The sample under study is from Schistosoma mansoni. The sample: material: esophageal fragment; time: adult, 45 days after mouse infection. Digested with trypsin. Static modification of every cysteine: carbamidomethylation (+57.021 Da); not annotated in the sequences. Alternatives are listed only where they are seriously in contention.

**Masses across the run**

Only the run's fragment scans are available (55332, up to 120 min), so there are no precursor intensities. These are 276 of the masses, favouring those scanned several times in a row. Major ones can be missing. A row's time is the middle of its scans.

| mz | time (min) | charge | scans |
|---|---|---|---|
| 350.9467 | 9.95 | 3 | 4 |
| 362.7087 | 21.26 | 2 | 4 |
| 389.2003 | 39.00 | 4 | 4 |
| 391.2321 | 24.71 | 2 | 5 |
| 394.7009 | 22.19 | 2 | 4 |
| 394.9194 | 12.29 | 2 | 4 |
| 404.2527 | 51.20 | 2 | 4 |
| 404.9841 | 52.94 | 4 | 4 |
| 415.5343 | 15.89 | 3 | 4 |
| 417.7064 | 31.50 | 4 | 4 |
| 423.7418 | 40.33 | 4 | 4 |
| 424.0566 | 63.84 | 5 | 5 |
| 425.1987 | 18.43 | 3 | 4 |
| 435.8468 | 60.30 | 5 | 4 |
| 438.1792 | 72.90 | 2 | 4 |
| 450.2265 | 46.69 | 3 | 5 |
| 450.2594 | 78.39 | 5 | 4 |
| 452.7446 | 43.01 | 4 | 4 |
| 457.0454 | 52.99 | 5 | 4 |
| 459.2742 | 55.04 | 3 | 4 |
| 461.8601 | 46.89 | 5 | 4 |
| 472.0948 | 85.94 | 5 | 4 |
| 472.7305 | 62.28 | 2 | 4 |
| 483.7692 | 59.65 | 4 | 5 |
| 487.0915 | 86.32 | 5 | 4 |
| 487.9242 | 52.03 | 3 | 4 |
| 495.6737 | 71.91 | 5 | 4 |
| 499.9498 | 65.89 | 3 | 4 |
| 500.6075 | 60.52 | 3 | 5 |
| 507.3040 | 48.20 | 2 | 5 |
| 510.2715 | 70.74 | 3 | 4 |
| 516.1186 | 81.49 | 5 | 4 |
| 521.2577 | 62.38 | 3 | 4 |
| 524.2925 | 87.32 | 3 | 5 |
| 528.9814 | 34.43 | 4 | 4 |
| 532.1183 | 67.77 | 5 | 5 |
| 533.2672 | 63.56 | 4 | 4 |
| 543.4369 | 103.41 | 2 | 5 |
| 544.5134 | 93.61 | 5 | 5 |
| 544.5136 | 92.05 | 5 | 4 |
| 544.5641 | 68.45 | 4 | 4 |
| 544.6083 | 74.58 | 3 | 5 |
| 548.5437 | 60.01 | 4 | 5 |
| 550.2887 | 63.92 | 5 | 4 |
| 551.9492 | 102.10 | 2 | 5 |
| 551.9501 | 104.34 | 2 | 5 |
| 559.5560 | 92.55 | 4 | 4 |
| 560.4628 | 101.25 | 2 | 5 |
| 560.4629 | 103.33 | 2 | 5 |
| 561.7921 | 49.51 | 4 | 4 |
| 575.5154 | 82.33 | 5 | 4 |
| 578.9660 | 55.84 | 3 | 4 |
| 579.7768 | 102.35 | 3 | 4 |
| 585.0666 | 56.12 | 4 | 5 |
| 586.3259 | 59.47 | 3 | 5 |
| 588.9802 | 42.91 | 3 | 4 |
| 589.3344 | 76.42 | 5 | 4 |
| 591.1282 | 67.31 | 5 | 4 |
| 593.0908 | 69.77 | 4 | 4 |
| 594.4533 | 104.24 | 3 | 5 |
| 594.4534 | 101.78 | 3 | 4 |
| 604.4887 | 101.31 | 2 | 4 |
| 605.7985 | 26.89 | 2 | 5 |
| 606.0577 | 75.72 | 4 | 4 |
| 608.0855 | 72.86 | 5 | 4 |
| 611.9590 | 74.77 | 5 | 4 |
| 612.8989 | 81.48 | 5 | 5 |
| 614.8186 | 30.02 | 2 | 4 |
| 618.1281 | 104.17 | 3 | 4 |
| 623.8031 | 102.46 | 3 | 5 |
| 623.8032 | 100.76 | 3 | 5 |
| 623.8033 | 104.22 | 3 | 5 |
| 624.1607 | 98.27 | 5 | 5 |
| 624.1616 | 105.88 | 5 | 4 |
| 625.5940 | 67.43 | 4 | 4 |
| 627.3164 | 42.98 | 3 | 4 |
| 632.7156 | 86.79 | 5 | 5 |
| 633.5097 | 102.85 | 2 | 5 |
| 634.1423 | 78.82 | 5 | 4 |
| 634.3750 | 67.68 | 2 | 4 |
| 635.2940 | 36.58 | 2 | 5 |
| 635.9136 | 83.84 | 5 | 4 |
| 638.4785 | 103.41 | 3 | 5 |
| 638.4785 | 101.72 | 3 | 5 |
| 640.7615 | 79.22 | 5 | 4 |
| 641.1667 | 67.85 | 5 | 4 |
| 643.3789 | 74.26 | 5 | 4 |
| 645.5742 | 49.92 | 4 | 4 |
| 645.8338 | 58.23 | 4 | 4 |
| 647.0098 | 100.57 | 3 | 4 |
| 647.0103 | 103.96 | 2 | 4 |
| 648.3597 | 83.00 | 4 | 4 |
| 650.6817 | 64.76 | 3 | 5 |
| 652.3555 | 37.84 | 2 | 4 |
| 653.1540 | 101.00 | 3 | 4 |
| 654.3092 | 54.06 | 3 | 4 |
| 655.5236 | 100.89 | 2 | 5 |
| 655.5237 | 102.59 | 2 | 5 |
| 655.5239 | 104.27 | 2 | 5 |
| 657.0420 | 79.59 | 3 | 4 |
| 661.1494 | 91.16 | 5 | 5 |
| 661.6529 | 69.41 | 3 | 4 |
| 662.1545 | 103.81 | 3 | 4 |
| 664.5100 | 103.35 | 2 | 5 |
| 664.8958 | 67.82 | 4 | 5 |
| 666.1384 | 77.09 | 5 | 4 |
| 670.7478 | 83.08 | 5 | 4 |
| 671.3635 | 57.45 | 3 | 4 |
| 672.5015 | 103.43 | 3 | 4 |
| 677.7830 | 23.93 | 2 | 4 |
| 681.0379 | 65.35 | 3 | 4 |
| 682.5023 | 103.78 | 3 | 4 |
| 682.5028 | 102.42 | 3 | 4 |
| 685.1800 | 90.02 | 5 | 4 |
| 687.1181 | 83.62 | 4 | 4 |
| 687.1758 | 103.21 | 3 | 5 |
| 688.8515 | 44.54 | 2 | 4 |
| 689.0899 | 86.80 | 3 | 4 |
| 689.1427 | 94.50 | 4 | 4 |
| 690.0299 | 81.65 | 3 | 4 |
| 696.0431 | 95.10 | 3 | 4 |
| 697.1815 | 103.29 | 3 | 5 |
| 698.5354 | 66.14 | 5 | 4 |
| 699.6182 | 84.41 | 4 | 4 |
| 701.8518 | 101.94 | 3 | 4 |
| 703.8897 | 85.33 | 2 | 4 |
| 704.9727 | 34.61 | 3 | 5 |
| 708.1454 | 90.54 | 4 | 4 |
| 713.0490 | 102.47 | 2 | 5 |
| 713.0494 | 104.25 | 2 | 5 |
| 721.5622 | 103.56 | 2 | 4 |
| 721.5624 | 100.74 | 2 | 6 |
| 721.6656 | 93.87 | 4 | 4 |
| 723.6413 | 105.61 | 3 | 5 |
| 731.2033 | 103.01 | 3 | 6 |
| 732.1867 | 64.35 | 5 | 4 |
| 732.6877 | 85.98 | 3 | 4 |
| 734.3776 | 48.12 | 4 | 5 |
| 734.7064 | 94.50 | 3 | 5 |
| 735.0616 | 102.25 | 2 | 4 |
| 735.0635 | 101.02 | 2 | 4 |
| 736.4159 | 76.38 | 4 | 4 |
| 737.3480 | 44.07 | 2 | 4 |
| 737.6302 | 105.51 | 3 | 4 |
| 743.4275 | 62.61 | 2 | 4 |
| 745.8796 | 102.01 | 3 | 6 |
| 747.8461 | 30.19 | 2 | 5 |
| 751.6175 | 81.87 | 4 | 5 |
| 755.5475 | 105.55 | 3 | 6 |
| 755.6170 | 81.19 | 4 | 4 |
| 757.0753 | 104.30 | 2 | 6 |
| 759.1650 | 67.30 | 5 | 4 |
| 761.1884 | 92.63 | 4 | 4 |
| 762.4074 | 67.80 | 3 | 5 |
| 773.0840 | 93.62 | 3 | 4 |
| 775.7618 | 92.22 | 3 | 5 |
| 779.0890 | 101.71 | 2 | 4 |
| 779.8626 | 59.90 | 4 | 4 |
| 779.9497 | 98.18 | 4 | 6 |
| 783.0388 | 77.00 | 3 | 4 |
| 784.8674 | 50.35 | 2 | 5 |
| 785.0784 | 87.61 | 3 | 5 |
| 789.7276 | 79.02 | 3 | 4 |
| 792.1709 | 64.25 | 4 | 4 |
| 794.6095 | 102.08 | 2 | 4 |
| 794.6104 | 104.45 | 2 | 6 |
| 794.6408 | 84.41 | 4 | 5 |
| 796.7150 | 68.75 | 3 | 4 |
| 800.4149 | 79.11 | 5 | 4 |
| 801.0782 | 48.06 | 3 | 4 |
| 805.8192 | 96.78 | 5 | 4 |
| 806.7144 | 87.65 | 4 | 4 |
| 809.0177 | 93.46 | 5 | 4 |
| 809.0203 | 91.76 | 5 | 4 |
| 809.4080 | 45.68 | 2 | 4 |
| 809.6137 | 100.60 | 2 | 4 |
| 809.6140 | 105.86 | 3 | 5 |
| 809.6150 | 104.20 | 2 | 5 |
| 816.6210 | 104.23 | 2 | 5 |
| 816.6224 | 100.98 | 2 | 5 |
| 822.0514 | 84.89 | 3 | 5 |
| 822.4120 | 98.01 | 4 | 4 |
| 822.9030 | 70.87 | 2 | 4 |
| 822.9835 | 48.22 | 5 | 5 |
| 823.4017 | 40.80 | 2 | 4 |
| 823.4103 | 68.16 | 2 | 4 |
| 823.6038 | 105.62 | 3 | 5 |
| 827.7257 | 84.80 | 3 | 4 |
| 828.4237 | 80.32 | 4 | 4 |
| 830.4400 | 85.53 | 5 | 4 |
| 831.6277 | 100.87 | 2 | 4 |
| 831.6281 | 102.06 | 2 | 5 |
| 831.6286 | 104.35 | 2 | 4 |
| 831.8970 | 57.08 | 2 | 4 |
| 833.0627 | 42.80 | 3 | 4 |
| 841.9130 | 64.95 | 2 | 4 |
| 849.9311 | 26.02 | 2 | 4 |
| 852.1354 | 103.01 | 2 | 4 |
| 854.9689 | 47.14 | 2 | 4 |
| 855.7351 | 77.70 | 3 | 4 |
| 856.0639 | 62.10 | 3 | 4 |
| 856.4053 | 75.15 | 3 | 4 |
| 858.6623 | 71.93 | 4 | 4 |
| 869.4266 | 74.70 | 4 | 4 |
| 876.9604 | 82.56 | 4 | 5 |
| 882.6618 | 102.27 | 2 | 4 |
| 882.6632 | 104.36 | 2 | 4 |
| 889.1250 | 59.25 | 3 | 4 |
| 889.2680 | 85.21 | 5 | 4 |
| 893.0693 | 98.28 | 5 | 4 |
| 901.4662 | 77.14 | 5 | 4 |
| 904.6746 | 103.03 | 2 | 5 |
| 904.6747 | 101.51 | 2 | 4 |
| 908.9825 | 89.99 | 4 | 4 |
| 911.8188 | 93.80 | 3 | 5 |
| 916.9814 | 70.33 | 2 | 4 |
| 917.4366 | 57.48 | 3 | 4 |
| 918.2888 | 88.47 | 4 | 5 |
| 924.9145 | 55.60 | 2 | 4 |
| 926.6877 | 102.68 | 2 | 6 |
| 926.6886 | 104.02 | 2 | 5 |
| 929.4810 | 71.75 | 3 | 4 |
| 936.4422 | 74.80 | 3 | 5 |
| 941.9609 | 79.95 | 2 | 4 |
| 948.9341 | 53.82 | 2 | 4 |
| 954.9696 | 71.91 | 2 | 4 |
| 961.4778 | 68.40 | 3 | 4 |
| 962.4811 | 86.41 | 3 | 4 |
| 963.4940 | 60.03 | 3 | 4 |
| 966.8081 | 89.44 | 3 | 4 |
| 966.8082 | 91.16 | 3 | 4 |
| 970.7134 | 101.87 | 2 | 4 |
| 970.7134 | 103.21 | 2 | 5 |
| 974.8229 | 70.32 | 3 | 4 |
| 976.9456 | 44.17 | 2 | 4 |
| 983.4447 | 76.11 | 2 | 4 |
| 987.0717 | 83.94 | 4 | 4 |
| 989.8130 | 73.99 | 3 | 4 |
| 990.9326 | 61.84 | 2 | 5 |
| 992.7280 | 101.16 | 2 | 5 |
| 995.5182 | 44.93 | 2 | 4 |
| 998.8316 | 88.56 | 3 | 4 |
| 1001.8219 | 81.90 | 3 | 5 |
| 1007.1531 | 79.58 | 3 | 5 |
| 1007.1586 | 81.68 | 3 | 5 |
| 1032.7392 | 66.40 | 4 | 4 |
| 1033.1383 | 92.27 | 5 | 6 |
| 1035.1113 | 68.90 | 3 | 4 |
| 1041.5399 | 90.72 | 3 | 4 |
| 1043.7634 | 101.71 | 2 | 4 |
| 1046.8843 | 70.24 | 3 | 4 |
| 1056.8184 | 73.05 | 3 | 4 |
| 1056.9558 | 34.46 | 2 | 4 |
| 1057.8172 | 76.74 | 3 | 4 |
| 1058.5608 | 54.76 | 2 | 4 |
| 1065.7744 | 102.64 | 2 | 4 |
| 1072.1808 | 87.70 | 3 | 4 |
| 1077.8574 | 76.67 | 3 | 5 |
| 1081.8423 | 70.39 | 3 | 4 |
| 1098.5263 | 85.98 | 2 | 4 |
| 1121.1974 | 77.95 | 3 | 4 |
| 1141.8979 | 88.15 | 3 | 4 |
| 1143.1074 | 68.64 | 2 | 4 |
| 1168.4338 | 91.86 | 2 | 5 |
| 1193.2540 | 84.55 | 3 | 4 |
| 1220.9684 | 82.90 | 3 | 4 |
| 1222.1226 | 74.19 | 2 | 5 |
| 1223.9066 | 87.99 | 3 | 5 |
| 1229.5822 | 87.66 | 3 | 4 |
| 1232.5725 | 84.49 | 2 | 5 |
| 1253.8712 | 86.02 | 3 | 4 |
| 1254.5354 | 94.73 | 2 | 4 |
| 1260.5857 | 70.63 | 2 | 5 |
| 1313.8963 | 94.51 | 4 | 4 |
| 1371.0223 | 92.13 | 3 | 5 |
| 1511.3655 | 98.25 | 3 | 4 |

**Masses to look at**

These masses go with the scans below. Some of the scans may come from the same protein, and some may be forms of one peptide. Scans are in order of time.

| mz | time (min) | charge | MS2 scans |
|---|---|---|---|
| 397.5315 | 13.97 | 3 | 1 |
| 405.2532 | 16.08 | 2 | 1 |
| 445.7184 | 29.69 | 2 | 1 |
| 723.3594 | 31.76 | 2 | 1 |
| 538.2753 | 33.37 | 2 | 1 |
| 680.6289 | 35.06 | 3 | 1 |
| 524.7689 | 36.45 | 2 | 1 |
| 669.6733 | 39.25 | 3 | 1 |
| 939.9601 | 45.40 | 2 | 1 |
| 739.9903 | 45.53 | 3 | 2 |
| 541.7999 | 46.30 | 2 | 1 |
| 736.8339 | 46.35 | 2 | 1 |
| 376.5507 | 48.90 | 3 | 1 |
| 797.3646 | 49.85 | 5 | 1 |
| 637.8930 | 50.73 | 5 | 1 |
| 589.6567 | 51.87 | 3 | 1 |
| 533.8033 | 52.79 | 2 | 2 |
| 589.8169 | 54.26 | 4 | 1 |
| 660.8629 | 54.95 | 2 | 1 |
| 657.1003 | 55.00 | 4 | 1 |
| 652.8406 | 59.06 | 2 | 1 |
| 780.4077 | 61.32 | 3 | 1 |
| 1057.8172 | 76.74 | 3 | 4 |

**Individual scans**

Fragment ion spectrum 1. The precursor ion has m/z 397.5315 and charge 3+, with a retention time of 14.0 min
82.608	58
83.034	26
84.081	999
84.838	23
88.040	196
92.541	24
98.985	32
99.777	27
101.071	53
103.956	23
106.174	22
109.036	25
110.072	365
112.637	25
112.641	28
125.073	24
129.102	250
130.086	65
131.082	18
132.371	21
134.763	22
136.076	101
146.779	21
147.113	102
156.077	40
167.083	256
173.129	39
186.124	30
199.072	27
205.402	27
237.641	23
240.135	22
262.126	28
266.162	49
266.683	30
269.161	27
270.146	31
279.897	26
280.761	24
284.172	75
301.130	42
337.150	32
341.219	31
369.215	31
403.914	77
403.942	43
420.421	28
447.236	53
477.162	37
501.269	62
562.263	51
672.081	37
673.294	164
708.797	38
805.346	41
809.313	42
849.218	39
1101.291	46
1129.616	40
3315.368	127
First choice: KGTVDQDYHK (confidence 99%)
Assignments:
* 84.08 = imm K-17
* 88.04 = imm D
* 101.07 = imm Q
* 110.07 = imm H
* 129.10 = y1-18
* 130.09 = y1-17
* 136.08 = imm Y
* 147.11 = y1
* 186.12 = b2
* 266.16 = y2-18
* 269.16 = b3-18
* 270.15 = b3-17
* 284.17 = y2
* 337.15 = y5-17(2+)
* 369.22 = b4-17
* 447.24 = y3
* 501.27 = b5
* 562.26 = y4
* 673.29 = y5-17
* 805.35 = y6

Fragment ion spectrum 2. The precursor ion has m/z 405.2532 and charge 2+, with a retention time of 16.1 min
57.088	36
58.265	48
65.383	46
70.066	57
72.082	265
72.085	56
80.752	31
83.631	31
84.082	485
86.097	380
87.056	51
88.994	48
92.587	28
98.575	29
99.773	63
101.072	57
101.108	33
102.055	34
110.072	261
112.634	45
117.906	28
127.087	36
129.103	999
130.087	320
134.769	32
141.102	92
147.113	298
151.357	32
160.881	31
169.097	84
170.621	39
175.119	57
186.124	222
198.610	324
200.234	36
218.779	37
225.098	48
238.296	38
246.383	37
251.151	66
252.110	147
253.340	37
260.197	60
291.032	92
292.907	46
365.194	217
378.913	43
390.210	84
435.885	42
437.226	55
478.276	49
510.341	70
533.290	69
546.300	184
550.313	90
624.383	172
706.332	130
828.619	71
First choice: GKNHLIK (confidence 98%)
Assignments:
* 84.08 = imm K-17
* 86.10 = imm L/I
* 87.06 = imm N
* 101.11 = imm K
* 110.07 = imm H
* 129.10 = y1-18
* 130.09 = y1-17
* 147.11 = y1
* 169.10 = b2-17
* 186.12 = b2
* 260.20 = y2
* 365.19 = NHL internal
* 437.23 = b4
* 478.28 = NHLI internal
* 510.34 = y4
* 550.31 = b5
* 624.38 = y5

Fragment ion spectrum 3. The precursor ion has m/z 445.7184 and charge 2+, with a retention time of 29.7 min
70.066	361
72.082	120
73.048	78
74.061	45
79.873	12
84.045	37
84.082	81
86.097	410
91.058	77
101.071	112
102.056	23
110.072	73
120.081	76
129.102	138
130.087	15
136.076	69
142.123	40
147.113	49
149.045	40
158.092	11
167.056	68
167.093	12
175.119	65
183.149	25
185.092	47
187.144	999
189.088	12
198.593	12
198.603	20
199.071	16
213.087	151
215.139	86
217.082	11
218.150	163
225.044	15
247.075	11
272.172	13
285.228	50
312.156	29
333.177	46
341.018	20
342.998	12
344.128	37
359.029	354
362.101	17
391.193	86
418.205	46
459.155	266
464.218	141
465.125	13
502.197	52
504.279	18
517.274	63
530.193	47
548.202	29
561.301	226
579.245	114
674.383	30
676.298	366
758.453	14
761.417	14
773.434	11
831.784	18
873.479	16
First choice: TIPDMDAK (confidence 99%)
Assignments:
* 70.07 = imm P
* 74.06 = a1
* 84.08 = imm K-17
* 86.10 = imm L/I
* 129.10 = y1-18
* 130.09 = y1-17
* 147.11 = y1
* 185.09 = PD-28 internal
* 187.14 = a2
* 213.09 = PD internal
* 215.14 = b2
* 218.15 = y2
* 247.08 = DM internal
* 333.18 = y3
* 344.13 = PDM internal
* 362.10 = DMD internal
* 459.16 = PDMD internal
* 464.22 = y4
* 530.19 = PDMDA internal
* 579.25 = y5
* 676.30 = y6
Likely co-fragmented peptide: ESLGLSER/2 at m/z 445.73, with y1 175.12, b2 217.08, y3 391.19, y4 504.28, y5 561.30, y6 674.38, y7 761.42

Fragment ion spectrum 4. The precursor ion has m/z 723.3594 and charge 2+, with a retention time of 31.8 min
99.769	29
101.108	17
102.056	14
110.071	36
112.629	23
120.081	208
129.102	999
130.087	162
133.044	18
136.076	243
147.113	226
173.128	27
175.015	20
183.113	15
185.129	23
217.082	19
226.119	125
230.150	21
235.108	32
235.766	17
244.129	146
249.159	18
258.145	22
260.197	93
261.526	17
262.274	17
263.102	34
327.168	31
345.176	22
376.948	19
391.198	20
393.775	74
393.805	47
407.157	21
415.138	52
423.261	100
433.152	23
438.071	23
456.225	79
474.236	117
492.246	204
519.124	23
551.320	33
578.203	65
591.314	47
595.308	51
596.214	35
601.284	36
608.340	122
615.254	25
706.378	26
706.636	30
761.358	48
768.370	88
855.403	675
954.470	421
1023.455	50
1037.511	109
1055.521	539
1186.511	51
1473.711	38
First choice: FDKTVSCGGAYIK (confidence 99%)
Assignments:
* 101.11 = imm K
* 120.08 = imm F
* 129.10 = y1-18
* 130.09 = y1-17
* 133.04 = imm C(cam)
* 136.08 = imm Y
* 147.11 = y1
* 230.15 = KT internal
* 235.11 = a2
* 244.13 = DK internal
* 260.20 = y2
* 263.10 = b2
* 327.17 = DKT-18 internal
* 345.18 = DKT internal
* 391.20 = b3
* 423.26 = y3
* 474.24 = b4-18
* 492.25 = b4
* 551.32 = y5
* 591.31 = b5
* 608.34 = y6
* 768.37 = y7
* 855.40 = y8
* 954.47 = y9
* 1023.46 = b10
* 1037.51 = y10-18
* 1055.52 = y10
* 1186.51 = b11

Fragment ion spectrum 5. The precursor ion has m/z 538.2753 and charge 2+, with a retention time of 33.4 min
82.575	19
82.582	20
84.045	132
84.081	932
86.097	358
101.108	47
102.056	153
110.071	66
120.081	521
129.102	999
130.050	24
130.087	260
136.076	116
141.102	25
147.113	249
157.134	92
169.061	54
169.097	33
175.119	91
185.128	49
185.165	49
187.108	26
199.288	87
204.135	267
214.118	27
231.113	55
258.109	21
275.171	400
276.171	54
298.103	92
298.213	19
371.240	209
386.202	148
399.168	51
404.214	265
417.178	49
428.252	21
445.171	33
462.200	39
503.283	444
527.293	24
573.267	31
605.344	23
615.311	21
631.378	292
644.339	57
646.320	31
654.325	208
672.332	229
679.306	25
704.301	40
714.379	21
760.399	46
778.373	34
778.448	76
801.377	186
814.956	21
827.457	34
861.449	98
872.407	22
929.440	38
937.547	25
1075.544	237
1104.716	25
First choice: (pyro)-QGEFKVEAGK (confidence 99%)
Assignments:
* 84.05 = a1
* 84.08 = imm K-17
* 101.11 = imm K
* 102.06 = imm E
* 120.08 = imm F
* 129.10 = y1-18
* 130.09 = y1-17
* 147.11 = y1
* 169.06 = b2
* 187.11 = y2-17
* 204.14 = y2
* 258.11 = EAG internal
* 275.17 = y3
* 276.17 = FK internal
* 298.10 = b3
* 386.20 = y4-18
* 404.21 = y4
* 417.18 = a4
* 428.25 = KVEA internal
* 445.17 = b4
* 503.28 = y5
* 573.27 = b5
* 631.38 = y6
* 644.34 = a6
* 654.33 = b6-18
* 672.33 = b6
* 778.45 = y7
* 801.38 = b7
* 872.41 = b8
* 929.44 = b9
* 1075.54 = precursor

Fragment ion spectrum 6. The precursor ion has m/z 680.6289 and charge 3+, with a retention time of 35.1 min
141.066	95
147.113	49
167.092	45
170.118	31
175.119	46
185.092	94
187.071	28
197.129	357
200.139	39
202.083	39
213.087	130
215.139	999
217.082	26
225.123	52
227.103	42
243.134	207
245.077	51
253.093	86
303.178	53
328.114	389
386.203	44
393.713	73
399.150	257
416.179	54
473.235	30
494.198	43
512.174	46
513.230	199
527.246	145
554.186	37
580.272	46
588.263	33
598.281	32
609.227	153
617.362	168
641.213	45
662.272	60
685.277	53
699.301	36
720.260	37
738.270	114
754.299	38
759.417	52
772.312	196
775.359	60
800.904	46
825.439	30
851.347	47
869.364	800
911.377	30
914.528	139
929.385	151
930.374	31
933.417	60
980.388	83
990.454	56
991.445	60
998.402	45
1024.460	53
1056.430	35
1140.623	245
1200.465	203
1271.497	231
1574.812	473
First choice: ELPDDAKASDEPSGDHDEL (confidence 90%)
Assignments:
* 185.09 = PS internal
* 187.07 = DA internal
* 200.14 = AK internal
* 213.09 = PD internal
* 215.14 = a2
* 217.08 = DE-28 internal
* 225.12 = b2-18
* 227.10 = EP internal
* 243.13 = b2
* 245.08 = DE internal
* 253.09 = DH internal
* 328.11 = PDD internal
* 386.20 = DAKA internal
* 399.15 = PDDA internal
* 494.20 = PSGDH internal
* 513.23 = y4
* 527.25 = PDDAK internal
* 598.28 = PDDAKA internal
* 609.23 = PSGDHD internal
* 685.28 = y6
* 754.30 = y7-18
* 772.31 = y7
* 851.35 = y8-18
* 869.36 = y8
* 980.39 = y9-18
* 998.40 = y9
* 1024.46 = b10-18
* 1200.47 = y11
* 1271.50 = y12

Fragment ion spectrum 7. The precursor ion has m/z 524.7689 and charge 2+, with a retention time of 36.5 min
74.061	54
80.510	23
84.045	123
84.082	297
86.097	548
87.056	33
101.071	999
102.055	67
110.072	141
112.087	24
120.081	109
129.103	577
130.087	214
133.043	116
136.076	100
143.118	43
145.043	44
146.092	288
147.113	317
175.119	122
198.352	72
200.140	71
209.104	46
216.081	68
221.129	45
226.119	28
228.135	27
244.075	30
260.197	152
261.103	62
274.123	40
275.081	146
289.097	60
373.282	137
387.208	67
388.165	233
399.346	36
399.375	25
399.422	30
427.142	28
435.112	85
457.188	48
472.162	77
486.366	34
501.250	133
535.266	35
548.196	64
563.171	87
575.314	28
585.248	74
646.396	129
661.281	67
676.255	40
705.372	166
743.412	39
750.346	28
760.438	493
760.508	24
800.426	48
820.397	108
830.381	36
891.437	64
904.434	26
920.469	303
First choice: no confident match

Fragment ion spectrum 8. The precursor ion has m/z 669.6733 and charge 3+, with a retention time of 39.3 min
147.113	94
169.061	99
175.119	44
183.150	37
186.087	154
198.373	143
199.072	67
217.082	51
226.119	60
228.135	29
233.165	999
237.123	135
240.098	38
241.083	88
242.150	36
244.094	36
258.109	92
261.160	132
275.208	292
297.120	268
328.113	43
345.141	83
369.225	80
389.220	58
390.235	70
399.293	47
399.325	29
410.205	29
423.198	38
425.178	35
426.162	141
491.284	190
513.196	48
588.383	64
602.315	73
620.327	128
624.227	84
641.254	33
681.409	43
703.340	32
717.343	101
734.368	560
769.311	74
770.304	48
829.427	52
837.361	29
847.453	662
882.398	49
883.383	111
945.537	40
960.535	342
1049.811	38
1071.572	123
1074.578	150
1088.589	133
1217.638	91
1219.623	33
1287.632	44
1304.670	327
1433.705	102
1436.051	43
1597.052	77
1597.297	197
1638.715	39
First choice: FIQGQESEQLLNETDKK (confidence 99%)
Assignments:
* 147.11 = y1
* 186.09 = QG internal
* 199.07 = ES-18 internal
* 217.08 = ES internal
* 228.14 = LN internal
* 233.17 = a2
* 240.10 = QE-18 internal
* 242.15 = IQ internal
* 244.09 = NE internal
* 258.11 = QE internal
* 261.16 = b2
* 275.21 = y2
* 345.14 = QES internal
* 389.22 = b3
* 390.24 = y3
* 491.28 = y4
* 602.32 = y5-18
* 620.33 = y5
* 703.34 = b6
* 717.34 = y6-17
* 734.37 = y6
* 847.45 = y7
* 960.54 = y8
* 1071.57 = y9-17
* 1088.59 = y9
* 1217.64 = y10
* 1287.63 = y11-17
* 1304.67 = y11
* 1433.71 = y12

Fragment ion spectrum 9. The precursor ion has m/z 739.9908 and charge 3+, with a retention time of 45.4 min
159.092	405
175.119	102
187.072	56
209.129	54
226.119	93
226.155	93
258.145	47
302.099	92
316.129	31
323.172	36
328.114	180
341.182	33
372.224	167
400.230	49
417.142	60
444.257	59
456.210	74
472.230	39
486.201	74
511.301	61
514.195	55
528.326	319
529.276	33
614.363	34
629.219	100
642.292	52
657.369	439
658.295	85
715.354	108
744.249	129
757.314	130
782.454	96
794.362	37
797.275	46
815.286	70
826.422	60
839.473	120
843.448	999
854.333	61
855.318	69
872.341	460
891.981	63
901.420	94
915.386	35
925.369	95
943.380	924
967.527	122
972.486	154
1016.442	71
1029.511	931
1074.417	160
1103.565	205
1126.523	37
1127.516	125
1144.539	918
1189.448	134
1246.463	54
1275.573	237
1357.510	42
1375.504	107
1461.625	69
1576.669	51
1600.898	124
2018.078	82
First choice: KPDDWDDAMDGEWERPQK (confidence 99%)
Assignments:
* 159.09 = imm W
* 187.07 = DA internal
* 209.13 = b2-17
* 226.12 = PQ internal
* 226.16 = b2
* 258.15 = y2-17
* 302.10 = DDA internal
* 316.13 = EW internal
* 323.17 = b3-18
* 328.11 = PDD internal
* 341.18 = b3
* 372.22 = y3
* 417.14 = DDW internal
* 456.21 = b4
* 472.23 = WER internal
* 511.30 = y4-17
* 514.20 = PDDW internal
* 528.33 = y4
* 629.22 = PDDWD internal
* 642.29 = b5
* 657.37 = y5
* 744.25 = PDDWDD internal
* 757.31 = b6
* 826.42 = y6-17
* 843.45 = y6
* 854.33 = b7-18
* 855.32 = b7-17
* 872.34 = b7
* 915.39 = a8
* 925.37 = b8-18
* 943.38 = b8
* 972.49 = y7
* 1029.51 = y8
* 1074.42 = b9
* 1126.52 = y9-18
* 1127.52 = y9-17
* 1144.54 = y9
* 1189.45 = b10
* 1246.46 = b11
* 1275.57 = y10
* 1357.51 = b12-18
* 1375.50 = b12
* 1576.67 = y13

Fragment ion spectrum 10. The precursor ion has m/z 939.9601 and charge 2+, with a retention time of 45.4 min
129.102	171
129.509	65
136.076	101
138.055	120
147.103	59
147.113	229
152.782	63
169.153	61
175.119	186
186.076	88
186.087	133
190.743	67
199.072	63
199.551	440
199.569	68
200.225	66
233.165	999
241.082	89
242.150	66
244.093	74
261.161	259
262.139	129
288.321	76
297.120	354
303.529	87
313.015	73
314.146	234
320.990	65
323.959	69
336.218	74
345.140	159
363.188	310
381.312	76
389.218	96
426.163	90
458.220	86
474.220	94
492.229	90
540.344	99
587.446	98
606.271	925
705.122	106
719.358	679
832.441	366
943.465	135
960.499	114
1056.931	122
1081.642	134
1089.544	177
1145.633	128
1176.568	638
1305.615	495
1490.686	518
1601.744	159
Compared with scan 8, this peptide measures about 128.09 Da lighter. Shared peaks include that scan's b2, b3 and y1. Moved by the same mass: scan 8's y3 to 262.14 (y2 here), y4 to 363.19 (y3 here), y5 to 492.23 (y4 here), y6 to 606.27 (y5 here), y7 to 719.36 (y6 here).
First choice: FIQGQESEQLLNETDK (confidence 99%)
Assignments:
* 129.10 = y1-18
* 147.11 = y1
* 186.09 = QG internal
* 233.17 = a2
* 242.15 = IQ internal
* 244.09 = NE internal
* 261.16 = b2
* 262.14 = y2
* 314.15 = QGQ internal
* 345.14 = QES internal
* 363.19 = y3
* 389.22 = b3
* 474.22 = y4-18
* 492.23 = y4
* 606.27 = y5
* 719.36 = y6
* 832.44 = y7
* 943.47 = y8-17
* 960.50 = y8
* 1089.54 = y9
* 1176.57 = y10
* 1305.62 = y11
* 1490.69 = y13
* 1601.74 = y14-17

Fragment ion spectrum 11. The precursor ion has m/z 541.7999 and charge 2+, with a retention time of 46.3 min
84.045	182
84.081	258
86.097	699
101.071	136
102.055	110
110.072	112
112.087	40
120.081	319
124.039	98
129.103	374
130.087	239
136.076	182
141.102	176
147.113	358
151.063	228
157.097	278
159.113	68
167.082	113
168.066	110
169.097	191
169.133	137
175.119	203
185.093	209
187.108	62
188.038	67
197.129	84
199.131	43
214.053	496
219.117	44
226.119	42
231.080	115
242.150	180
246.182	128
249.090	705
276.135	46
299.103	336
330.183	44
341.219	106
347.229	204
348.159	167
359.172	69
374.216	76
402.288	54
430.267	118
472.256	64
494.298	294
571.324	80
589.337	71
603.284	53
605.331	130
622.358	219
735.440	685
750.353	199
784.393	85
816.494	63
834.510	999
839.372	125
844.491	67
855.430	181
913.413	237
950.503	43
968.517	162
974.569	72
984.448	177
First choice: TM(ox)VLQFTVK (confidence 99%)
Assignments:
* 84.05 = imm Q-17
* 84.08 = imm K-17
* 86.10 = imm L/I
* 101.07 = imm Q
* 120.08 = imm F
* 129.10 = y1-18
* 130.09 = y1-17
* 147.11 = y1
* 185.09 = b2-64
* 231.08 = b2-18
* 242.15 = LQ internal
* 246.18 = y2
* 249.09 = b2
* 276.14 = QF internal
* 341.22 = VLQ internal
* 347.23 = y3
* 348.16 = b3
* 494.30 = y4
* 605.33 = y5-17
* 622.36 = y5
* 735.44 = y6
* 816.49 = y7-18
* 834.51 = y7

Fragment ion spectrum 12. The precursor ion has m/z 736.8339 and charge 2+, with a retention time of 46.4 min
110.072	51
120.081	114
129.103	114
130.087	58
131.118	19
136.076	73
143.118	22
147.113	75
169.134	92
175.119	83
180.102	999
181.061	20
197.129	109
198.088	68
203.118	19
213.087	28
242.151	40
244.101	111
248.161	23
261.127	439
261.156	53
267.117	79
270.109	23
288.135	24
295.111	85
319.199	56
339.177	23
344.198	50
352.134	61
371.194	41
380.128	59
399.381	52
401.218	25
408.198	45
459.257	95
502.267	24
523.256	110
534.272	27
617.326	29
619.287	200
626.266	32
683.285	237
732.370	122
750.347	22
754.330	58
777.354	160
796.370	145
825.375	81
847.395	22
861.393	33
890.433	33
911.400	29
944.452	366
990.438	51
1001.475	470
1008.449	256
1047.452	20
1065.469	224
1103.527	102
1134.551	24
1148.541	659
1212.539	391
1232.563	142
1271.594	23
First choice: IM(ox)FGPDICGM(ox)ATK (confidence 99%)
Assignments:
* 120.08 = imm F
* 129.10 = y1-18
* 130.09 = y1-17
* 147.11 = y1
* 197.13 = b2-64
* 248.16 = y2
* 261.13 = b2
* 270.11 = GPD internal
* 319.20 = y3
* 344.20 = b3-64
* 352.13 = M(ox)FG internal
* 401.22 = b4-64
* 408.20 = b3
* 459.26 = y5-64
* 523.26 = y5
* 619.29 = y6-64
* 683.29 = y6
* 732.37 = y7-64
* 796.37 = y7
* 847.40 = y8-64
* 911.40 = y8
* 944.45 = y9-64
* 990.44 = y9-18
* 1001.48 = y10-64
* 1008.45 = y9
* 1047.45 = y10-18
* 1065.47 = y10
* 1148.54 = y11-64
* 1212.54 = y11

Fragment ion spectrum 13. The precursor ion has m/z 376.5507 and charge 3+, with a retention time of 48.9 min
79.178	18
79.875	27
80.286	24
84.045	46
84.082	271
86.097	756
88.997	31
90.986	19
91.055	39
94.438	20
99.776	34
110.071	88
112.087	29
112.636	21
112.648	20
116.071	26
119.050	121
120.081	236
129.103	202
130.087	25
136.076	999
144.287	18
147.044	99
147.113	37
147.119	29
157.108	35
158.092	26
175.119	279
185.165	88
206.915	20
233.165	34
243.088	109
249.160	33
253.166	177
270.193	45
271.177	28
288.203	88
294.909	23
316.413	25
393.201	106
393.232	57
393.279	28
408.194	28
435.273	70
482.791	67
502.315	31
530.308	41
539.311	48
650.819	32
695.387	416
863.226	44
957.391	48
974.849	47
First choice: YLRPYFLR (confidence 99%)
Assignments:
* 86.10 = imm L/I
* 112.09 = imm R-17
* 120.08 = imm F
* 136.08 = imm Y
* 157.11 = y1-18
* 158.09 = y1-17
* 175.12 = y1
* 249.16 = a2
* 270.19 = y2-18
* 271.18 = y2-17
* 288.20 = y2
* 408.19 = PYF internal
* 435.27 = y3
* 482.79 = y7(2+)
* 502.32 = a4
* 530.31 = b4
* 695.39 = y5

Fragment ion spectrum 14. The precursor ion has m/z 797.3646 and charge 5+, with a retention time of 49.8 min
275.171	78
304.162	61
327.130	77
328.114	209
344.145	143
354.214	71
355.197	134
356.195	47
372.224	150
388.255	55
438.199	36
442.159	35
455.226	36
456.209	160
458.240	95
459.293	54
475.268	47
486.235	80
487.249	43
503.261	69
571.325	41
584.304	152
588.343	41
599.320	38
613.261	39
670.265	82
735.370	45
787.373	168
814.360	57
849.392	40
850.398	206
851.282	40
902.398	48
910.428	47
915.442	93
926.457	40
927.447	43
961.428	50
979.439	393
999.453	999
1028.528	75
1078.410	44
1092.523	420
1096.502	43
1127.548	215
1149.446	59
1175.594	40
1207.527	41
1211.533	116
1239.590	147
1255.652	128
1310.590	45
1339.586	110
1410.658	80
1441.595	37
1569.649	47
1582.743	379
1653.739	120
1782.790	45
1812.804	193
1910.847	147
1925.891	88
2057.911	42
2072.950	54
First choice: IDDPNDKKPDDWVDEQFIDDPDDKKPDNWDQPK (confidence 99%)
Assignments:
* 327.13 = DPN internal
* 328.11 = DDP internal
* 344.15 = b3
* 354.21 = y3-18
* 355.20 = y3-17
* 372.22 = y3
* 442.16 = DDPN internal
* 455.23 = PNDK internal
* 456.21 = KPDD internal
* 487.25 = y4
* 584.30 = PDDKK internal
* 613.26 = PDDWV internal
* 670.27 = b6
* 787.37 = y6
* 849.39 = y14(2+)
* 902.40 = y7
* 926.46 = b8
* 999.45 = y8
* 1127.55 = y9
* 1255.65 = y10
* 1582.74 = y13
* 1653.74 = b14
* 1782.79 = b15
* 1812.80 = y15
* 1910.85 = b16
* 1925.89 = y16
* 2057.91 = b17
* 2072.95 = y17

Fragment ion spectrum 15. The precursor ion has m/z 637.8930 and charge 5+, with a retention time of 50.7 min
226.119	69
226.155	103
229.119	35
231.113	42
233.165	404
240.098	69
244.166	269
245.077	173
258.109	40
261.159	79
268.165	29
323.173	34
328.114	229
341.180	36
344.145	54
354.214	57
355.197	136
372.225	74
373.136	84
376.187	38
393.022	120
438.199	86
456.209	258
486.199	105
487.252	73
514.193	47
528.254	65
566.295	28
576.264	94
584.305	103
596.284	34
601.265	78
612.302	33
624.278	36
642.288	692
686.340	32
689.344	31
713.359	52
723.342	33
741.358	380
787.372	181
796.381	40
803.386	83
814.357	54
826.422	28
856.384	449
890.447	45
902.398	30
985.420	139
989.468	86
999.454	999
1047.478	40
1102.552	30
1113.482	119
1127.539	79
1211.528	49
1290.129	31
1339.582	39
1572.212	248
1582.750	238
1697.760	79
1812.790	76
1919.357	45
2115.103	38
Relative to scan 14, this peptide measures about 797.36 Da lighter. Shared peaks include scan 14's y3, y4, y6, y7, y8, y9, y13 and y15. Moved by the same mass: that scan's b14 to 856.38 (b7 here), b15 to 985.42 (b8 here), b16 to 1113.48 (b9 here).
First choice: KPDDWVDEQFIDDPDDKKPDNWDQPK (confidence 99%)
Assignments:
* 226.12 = QP internal
* 226.16 = b2
* 229.12 = ID internal
* 233.17 = FI-28 internal
* 240.10 = EQ-18 internal
* 244.17 = y2
* 245.08 = DE internal
* 258.11 = EQ internal
* 261.16 = FI internal
* 323.17 = b3-18
* 328.11 = PDD internal
* 341.18 = b3
* 344.15 = VDE internal
* 354.21 = y3-18
* 355.20 = y3-17
* 372.23 = y3
* 373.14 = DEQ internal
* 376.19 = FID internal
* 438.20 = b4-18
* 456.21 = b4
* 487.25 = y4
* 514.19 = PDDW internal
* 528.25 = y13(3+)
* 584.31 = PDDKK internal
* 624.28 = b5-18
* 642.29 = b5
* 713.36 = a6
* 723.34 = b6-18
* 741.36 = b6
* 787.37 = y6
* 856.38 = b7
* 902.40 = y7
* 985.42 = b8
* 999.45 = y8
* 1113.48 = b9
* 1127.54 = y9
* 1582.75 = y13
* 1697.76 = y14
* 1812.79 = y15

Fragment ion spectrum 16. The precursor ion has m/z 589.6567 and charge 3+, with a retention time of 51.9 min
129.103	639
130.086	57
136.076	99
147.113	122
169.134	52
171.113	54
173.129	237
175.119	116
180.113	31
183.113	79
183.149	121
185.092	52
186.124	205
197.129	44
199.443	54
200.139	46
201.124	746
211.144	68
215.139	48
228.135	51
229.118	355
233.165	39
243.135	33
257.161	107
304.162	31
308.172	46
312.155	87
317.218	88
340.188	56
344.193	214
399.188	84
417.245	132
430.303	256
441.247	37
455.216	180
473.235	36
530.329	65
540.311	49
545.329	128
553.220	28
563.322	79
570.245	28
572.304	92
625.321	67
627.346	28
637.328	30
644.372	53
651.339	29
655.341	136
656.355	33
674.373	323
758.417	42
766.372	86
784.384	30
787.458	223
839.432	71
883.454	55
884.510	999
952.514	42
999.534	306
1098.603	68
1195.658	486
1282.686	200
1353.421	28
First choice: VEAGKSPVDPIEDLGLK (confidence 99%)
Assignments:
* 129.10 = y1-18
* 130.09 = y1-17
* 147.11 = y1
* 169.13 = PV-28 internal
* 171.11 = LG internal
* 183.15 = PI-28 internal
* 185.09 = SP internal
* 186.12 = GK internal
* 197.13 = PV internal
* 201.12 = a2
* 211.14 = PI internal
* 215.14 = IE-28 internal
* 229.12 = b2
* 243.14 = IE internal
* 257.16 = AGK internal
* 312.16 = PVD internal
* 317.22 = y3
* 340.19 = PIE internal
* 344.19 = AGKS internal
* 399.19 = SPVD internal
* 430.30 = y4
* 455.22 = DPIE internal
* 545.33 = y5
* 572.30 = b6
* 625.32 = PIEDLG internal
* 651.34 = PVDPIE internal
* 674.37 = y6
* 787.46 = y7
* 883.45 = b9
* 884.51 = y8
* 999.53 = y9
* 1098.60 = y10
* 1195.66 = y11
* 1282.69 = y12

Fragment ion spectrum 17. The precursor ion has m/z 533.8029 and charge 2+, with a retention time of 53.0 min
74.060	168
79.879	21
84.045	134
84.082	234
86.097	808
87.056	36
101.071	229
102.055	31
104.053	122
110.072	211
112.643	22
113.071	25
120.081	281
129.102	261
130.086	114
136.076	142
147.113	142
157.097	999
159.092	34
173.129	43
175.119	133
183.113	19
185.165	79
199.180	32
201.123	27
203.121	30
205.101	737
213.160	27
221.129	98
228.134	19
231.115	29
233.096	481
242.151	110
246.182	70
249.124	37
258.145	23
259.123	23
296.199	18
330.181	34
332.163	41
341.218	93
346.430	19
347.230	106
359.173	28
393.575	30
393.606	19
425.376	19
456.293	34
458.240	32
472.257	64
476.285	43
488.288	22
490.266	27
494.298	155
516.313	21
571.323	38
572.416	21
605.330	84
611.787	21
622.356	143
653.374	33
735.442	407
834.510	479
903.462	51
Against scan 11, the neutral mass is about 15.99 Da lighter. Recurring here: that scan's y1, y2, y3, y4, y5, y6 and y7. Shifted by that mass: scan 11's b2 to 233.10, b3 to 332.16.
First choice: TMVLQFTVK (confidence 99%)
Assignments:
* 74.06 = a1
* 84.05 = imm Q-17
* 84.08 = imm K-17
* 86.10 = imm L/I
* 101.07 = imm Q
* 104.05 = imm M
* 120.08 = imm F
* 129.10 = y1-18
* 130.09 = y1-17
* 147.11 = y1
* 173.13 = TV-28 internal
* 183.11 = TV-18 internal
* 185.17 = VL-28 internal
* 201.12 = TV internal
* 203.12 = MV-28 internal
* 205.10 = a2
* 213.16 = VL internal
* 221.13 = FT-28 internal
* 231.12 = MV internal
* 233.10 = b2
* 242.15 = LQ internal
* 246.18 = y2
* 249.12 = FT internal
* 332.16 = b3
* 341.22 = VLQ internal
* 347.23 = y3
* 472.26 = MVLQ internal
* 476.29 = y4-18
* 488.29 = VLQF internal
* 490.27 = LQFT internal
* 494.30 = y4
* 605.33 = y5-17
* 622.36 = y5
* 735.44 = y6
* 834.51 = y7
* 903.46 = b8-17

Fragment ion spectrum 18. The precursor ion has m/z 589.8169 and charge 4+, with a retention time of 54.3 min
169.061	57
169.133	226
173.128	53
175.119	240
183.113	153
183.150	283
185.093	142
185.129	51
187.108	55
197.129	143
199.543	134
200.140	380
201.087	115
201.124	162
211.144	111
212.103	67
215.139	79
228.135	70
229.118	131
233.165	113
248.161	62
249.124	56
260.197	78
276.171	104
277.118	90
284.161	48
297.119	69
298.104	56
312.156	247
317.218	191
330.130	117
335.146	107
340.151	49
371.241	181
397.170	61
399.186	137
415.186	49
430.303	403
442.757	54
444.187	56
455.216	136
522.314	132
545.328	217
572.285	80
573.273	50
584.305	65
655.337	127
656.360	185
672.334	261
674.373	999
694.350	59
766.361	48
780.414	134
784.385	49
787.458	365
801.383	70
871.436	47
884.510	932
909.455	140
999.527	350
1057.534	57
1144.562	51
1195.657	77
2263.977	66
Compared with scan 16, the neutral mass is about 589.29 Da heavier. Shared peaks include scan 16's y3, y4, y5, y6, y7, y8, y9 and y11.
First choice: QGEFKVEAGKSPVDPIEDLGLK (confidence 90%)
Assignments:
* 169.06 = b2-17
* 169.13 = PV-28 internal
* 183.15 = PI-28 internal
* 185.09 = SP internal
* 197.13 = PV internal
* 201.09 = EA internal
* 201.12 = VE-28 internal
* 211.14 = PI internal
* 229.12 = VE internal
* 249.12 = EF-28 internal
* 260.20 = y2
* 276.17 = FK internal
* 277.12 = EF internal
* 284.16 = SPV internal
* 297.12 = b3-18
* 298.10 = b3-17
* 312.16 = PVD internal
* 317.22 = y3
* 399.19 = SPVD internal
* 430.30 = y4
* 442.76 = y8(2+)
* 444.19 = b4-18
* 455.22 = DPIE internal
* 545.33 = y5
* 572.29 = b5-18
* 573.27 = b5-17
* 656.36 = y6-18
* 672.33 = b6-17
* 674.37 = y6
* 787.46 = y7
* 801.38 = b7-17
* 871.44 = b8-18
* 884.51 = y8
* 999.53 = y9
* 1057.53 = b10-17
* 1144.56 = b11-17
* 1195.66 = y11

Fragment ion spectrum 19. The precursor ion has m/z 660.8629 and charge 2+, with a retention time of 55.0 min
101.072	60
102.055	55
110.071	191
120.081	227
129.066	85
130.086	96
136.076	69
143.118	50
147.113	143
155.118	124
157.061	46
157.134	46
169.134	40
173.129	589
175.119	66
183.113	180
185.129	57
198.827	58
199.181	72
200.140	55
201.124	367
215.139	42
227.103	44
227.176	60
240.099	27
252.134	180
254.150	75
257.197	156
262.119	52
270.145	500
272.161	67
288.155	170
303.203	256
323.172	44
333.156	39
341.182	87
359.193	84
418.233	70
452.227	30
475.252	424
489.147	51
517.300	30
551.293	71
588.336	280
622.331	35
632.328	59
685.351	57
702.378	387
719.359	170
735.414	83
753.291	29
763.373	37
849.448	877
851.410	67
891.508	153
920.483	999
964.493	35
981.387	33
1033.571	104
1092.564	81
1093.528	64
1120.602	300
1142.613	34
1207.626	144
First choice: LSSLAFNIGDGVK (confidence 99%)
Assignments:
* 120.08 = imm F
* 130.09 = y1-17
* 147.11 = y1
* 157.13 = LA-28 internal
* 173.13 = a2
* 183.11 = b2-18
* 185.13 = LA internal
* 201.12 = b2
* 254.15 = SLA-18 internal
* 262.12 = FN internal
* 270.15 = b3-18
* 272.16 = SLA internal
* 288.16 = b3
* 303.20 = y3
* 333.16 = AFN internal
* 359.19 = SSLA internal
* 418.23 = y4
* 475.25 = y5
* 588.34 = y6
* 685.35 = y7-17
* 702.38 = y7
* 849.45 = y8
* 920.48 = y9
* 1033.57 = y10
* 1120.60 = y11
* 1207.63 = y12

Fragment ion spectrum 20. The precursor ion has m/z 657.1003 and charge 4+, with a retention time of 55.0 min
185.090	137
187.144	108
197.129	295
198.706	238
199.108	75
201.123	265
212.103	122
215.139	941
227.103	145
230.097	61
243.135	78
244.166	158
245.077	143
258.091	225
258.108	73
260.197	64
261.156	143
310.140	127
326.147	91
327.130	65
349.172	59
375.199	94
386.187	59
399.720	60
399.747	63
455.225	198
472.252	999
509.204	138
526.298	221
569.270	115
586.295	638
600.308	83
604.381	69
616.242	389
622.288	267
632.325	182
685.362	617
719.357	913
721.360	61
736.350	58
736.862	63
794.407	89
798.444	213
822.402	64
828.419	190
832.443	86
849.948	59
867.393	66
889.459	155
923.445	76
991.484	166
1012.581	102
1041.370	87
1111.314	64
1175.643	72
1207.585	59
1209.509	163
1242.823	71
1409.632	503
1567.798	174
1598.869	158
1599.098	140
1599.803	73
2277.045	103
First choice: EIPCKDDLKTHLYTLIVNPNNK (confidence 90%)
Assignments:
* 215.14 = a2
* 243.14 = b2
* 261.16 = y2
* 326.15 = NPN internal
* 375.20 = y3
* 386.19 = PCK internal
* 455.23 = y4-17
* 472.25 = y4
* 569.27 = y5-17
* 586.30 = y5
* 616.24 = PCKDD internal
* 685.36 = y6
* 798.44 = y7
* 1012.58 = y9
* 1175.64 = y10

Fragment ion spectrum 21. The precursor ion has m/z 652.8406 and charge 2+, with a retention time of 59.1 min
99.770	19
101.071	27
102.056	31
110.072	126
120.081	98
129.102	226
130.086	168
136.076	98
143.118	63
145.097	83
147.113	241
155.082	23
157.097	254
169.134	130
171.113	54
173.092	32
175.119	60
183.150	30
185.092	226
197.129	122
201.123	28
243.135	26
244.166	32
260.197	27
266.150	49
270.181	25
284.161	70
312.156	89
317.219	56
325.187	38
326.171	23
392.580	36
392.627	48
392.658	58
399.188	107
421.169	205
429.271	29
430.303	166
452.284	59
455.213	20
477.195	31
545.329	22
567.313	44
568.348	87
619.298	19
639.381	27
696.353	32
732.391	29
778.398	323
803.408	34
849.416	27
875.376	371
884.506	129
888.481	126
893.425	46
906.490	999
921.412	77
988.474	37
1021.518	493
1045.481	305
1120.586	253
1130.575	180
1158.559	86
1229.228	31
Compared with scan 16, the neutral mass is about 462.28 Da lighter. Recurring here: scan 16's y1, y3 and y4.
First choice: SPVDPIEDLGLK + a sodium ion in place of a proton (+21.982 Da) (site open) (confidence 90%)
Assignments:
* 102.06 = imm E
* 129.10 = y1-18
* 130.09 = y1-17
* 143.12 = LG-28 internal
* 147.11 = y1
* 157.10 = a2
* 169.13 = PV-28 internal
* 171.11 = LG internal
* 185.09 = b2
* 197.13 = PV internal
* 243.14 = IE internal
* 260.20 = y2
* 266.15 = b3-18
* 284.16 = b3
* 312.16 = PVD internal
* 317.22 = y3
* 326.17 = DPI internal
* 399.19 = b4
* 430.30 = y4
* 455.21 = DPIE internal
* 477.20 = PIED(na) internal
* 567.31 = y5
* 696.35 = y6
* 875.38 = b8
* 888.48 = y8-18
* 906.49 = y8
* 1021.52 = y9
* 1045.48 = b10
* 1120.59 = y10
* 1130.58 = a11
* 1158.56 = b11

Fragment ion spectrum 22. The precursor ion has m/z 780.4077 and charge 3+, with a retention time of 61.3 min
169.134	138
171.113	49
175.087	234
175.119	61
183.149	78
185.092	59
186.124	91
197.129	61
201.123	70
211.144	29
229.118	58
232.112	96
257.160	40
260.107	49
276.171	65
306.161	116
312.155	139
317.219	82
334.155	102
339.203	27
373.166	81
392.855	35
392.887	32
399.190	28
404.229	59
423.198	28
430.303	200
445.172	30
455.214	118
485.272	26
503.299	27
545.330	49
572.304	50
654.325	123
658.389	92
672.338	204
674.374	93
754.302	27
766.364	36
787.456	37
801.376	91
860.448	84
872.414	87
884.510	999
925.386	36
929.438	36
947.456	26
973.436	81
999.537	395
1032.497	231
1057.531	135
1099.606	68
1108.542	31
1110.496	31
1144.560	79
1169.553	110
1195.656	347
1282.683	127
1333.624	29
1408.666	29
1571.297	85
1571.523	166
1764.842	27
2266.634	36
Compared with scan 18, this peptide measures about 17.04 Da lighter. The peaks in common include that scan's y3, y4, y5, y6, y7, y8, y9 and y11.
First choice: (pyro)-QGEFKVEAGKSPVDPIEDLGLK (confidence 99%)
Assignments:
* 169.13 = PV-28 internal
* 171.11 = LG internal
* 183.15 = PI-28 internal
* 185.09 = SP internal
* 186.12 = GK internal
* 197.13 = PV internal
* 201.12 = VE-28 internal
* 211.14 = PI internal
* 229.12 = VE internal
* 257.16 = AGK internal
* 276.17 = FK internal
* 312.16 = PVD internal
* 317.22 = y3
* 399.19 = SPVD internal
* 430.30 = y4
* 445.17 = b4
* 455.21 = DPIE internal
* 545.33 = y5
* 654.33 = b6-18
* 672.34 = b6
* 674.37 = y6
* 787.46 = y7
* 801.38 = b7
* 872.41 = b8
* 884.51 = y8
* 929.44 = b9
* 999.54 = y9
* 1057.53 = b10
* 1144.56 = b11
* 1195.66 = y11
* 1282.68 = y12

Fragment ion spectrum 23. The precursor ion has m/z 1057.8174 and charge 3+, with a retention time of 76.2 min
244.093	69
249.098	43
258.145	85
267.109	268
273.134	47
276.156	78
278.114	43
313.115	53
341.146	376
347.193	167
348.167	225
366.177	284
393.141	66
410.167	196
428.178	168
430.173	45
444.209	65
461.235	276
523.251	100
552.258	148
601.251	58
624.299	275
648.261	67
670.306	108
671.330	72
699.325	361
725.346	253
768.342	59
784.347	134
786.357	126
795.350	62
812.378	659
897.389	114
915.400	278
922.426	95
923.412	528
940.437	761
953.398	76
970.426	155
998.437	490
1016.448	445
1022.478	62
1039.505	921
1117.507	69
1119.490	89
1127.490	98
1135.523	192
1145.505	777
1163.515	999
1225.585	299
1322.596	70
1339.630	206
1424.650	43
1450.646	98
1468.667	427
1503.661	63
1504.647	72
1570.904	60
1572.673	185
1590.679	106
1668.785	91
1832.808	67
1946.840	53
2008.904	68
First choice: HEVWFSETFPNESIENWVQSTYNAEK (confidence 99%)
Assignments:
* 244.09 = NE internal
* 249.10 = b2-18
* 258.15 = y2-18
* 267.11 = b2
* 276.16 = y2
* 278.11 = YN internal
* 341.15 = PNE internal
* 347.19 = y3
* 348.17 = b3-18
* 366.18 = b3
* 428.18 = PNES internal
* 430.17 = ENW internal
* 444.21 = y4-17
* 461.24 = y4
* 552.26 = b4
* 624.30 = y5
* 670.31 = PNESIE internal
* 671.33 = a5
* 699.33 = b5
* 725.35 = y6
* 768.34 = b6-18
* 786.36 = b6
* 795.35 = y7-17
* 812.38 = y7
* 897.39 = b7-18
* 915.40 = b7
* 922.43 = y8-18
* 923.41 = y8-17
* 940.44 = y8
* 998.44 = b8-18
* 1016.45 = b8
* 1022.48 = y9-17
* 1039.51 = y9
* 1135.52 = a9
* 1145.51 = b9-18
* 1163.52 = b9
* 1225.59 = y10
* 1322.60 = y11-17
* 1339.63 = y11
* 1450.65 = y12-18
* 1468.67 = y12
* 1503.66 = b12
* 1504.65 = b25-17(2+)
* 1572.67 = b13-18
* 1590.68 = b13
* 1668.79 = y14
* 1832.81 = b15
* 1946.84 = b16

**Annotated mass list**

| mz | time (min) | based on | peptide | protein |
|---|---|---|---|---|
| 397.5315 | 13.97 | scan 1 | KGTVDQDYHK | O-acyltransferase (Membrane bound) domain containing protein, putative (G4M1H9) |
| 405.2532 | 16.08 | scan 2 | GKNHLIK | Calreticulin (Q06814) |
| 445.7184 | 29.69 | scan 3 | TIPDMDAK | Calreticulin (Q06814) |
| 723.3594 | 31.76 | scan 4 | FDKTVSCGGAYIK | Calreticulin (Q06814) |
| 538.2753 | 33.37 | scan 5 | (pyro)-QGEFKVEAGK | Calreticulin (Q06814) |
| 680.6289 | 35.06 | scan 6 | ELPDDAKASDEPSGDHDEL | a variant or close relative of Calreticulin (Q06814) |
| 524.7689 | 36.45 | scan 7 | unknown | - |
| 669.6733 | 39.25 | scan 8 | FIQGQESEQLLNETDKK | O-acyltransferase (Membrane bound) domain containing protein, putative (G4M1H9) |
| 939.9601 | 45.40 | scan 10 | FIQGQESEQLLNETDK | O-acyltransferase (Membrane bound) domain containing protein, putative (G4M1H9) |
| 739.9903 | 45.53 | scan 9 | KPDDWDDAMDGEWERPQK | Calreticulin (Q06814) |
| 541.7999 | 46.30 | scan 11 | TM(ox)VLQFTVK | Calreticulin (Q06814) |
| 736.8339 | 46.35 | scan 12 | IM(ox)FGPDICGM(ox)ATK | Calreticulin (Q06814) |
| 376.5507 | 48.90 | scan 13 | YLRPYFLR | O-acyltransferase (Membrane bound) domain containing protein, putative (G4M1H9) |
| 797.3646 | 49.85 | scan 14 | IDDPNDKKPDDWVDEQFIDDPDDKKPDNWDQPK | Calreticulin (Q06814) |
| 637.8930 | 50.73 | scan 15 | KPDDWVDEQFIDDPDDKKPDNWDQPK | Calreticulin (Q06814) |
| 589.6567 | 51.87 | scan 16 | VEAGKSPVDPIEDLGLK | Calreticulin (Q06814) |
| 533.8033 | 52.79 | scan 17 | TMVLQFTVK | Calreticulin (Q06814) |
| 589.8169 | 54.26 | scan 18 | QGEFKVEAGKSPVDPIEDLGLK | Calreticulin (Q06814) |
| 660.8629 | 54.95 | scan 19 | LSSLAFNIGDGVK | O-acyltransferase (Membrane bound) domain containing protein, putative (G4M1H9) |
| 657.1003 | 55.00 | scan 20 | EIPCKDDLKTHLYTLIVNPNNK | Calreticulin (Q06814) |
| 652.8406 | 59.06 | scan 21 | SPVDPIEDLGLK + a sodium ion in place of a proton (+21.982 Da) (site open) | Calreticulin (Q06814) |
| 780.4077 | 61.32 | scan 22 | (pyro)-QGEFKVEAGKSPVDPIEDLGLK | Calreticulin (Q06814) |
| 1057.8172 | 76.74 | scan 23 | HEVWFSETFPNESIENWVQSTYNAEK | Calreticulin (Q06814) |

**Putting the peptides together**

- Scans 1, 8, 10, 13 and 19: 5 peptides of O-acyltransferase (Membrane bound) domain containing protein, putative (G4M1H9). These scans cover residues 126-138, 142-151, 188-204 and 386-393 of its 460 residues.
- Scans 2, 3, 4, 5, 6, 9, 11, 12, 14, 15, 16, 17, 18, 20, 21, 22 and 23: 15 peptides of Calreticulin (Q06814) or of its close relatives.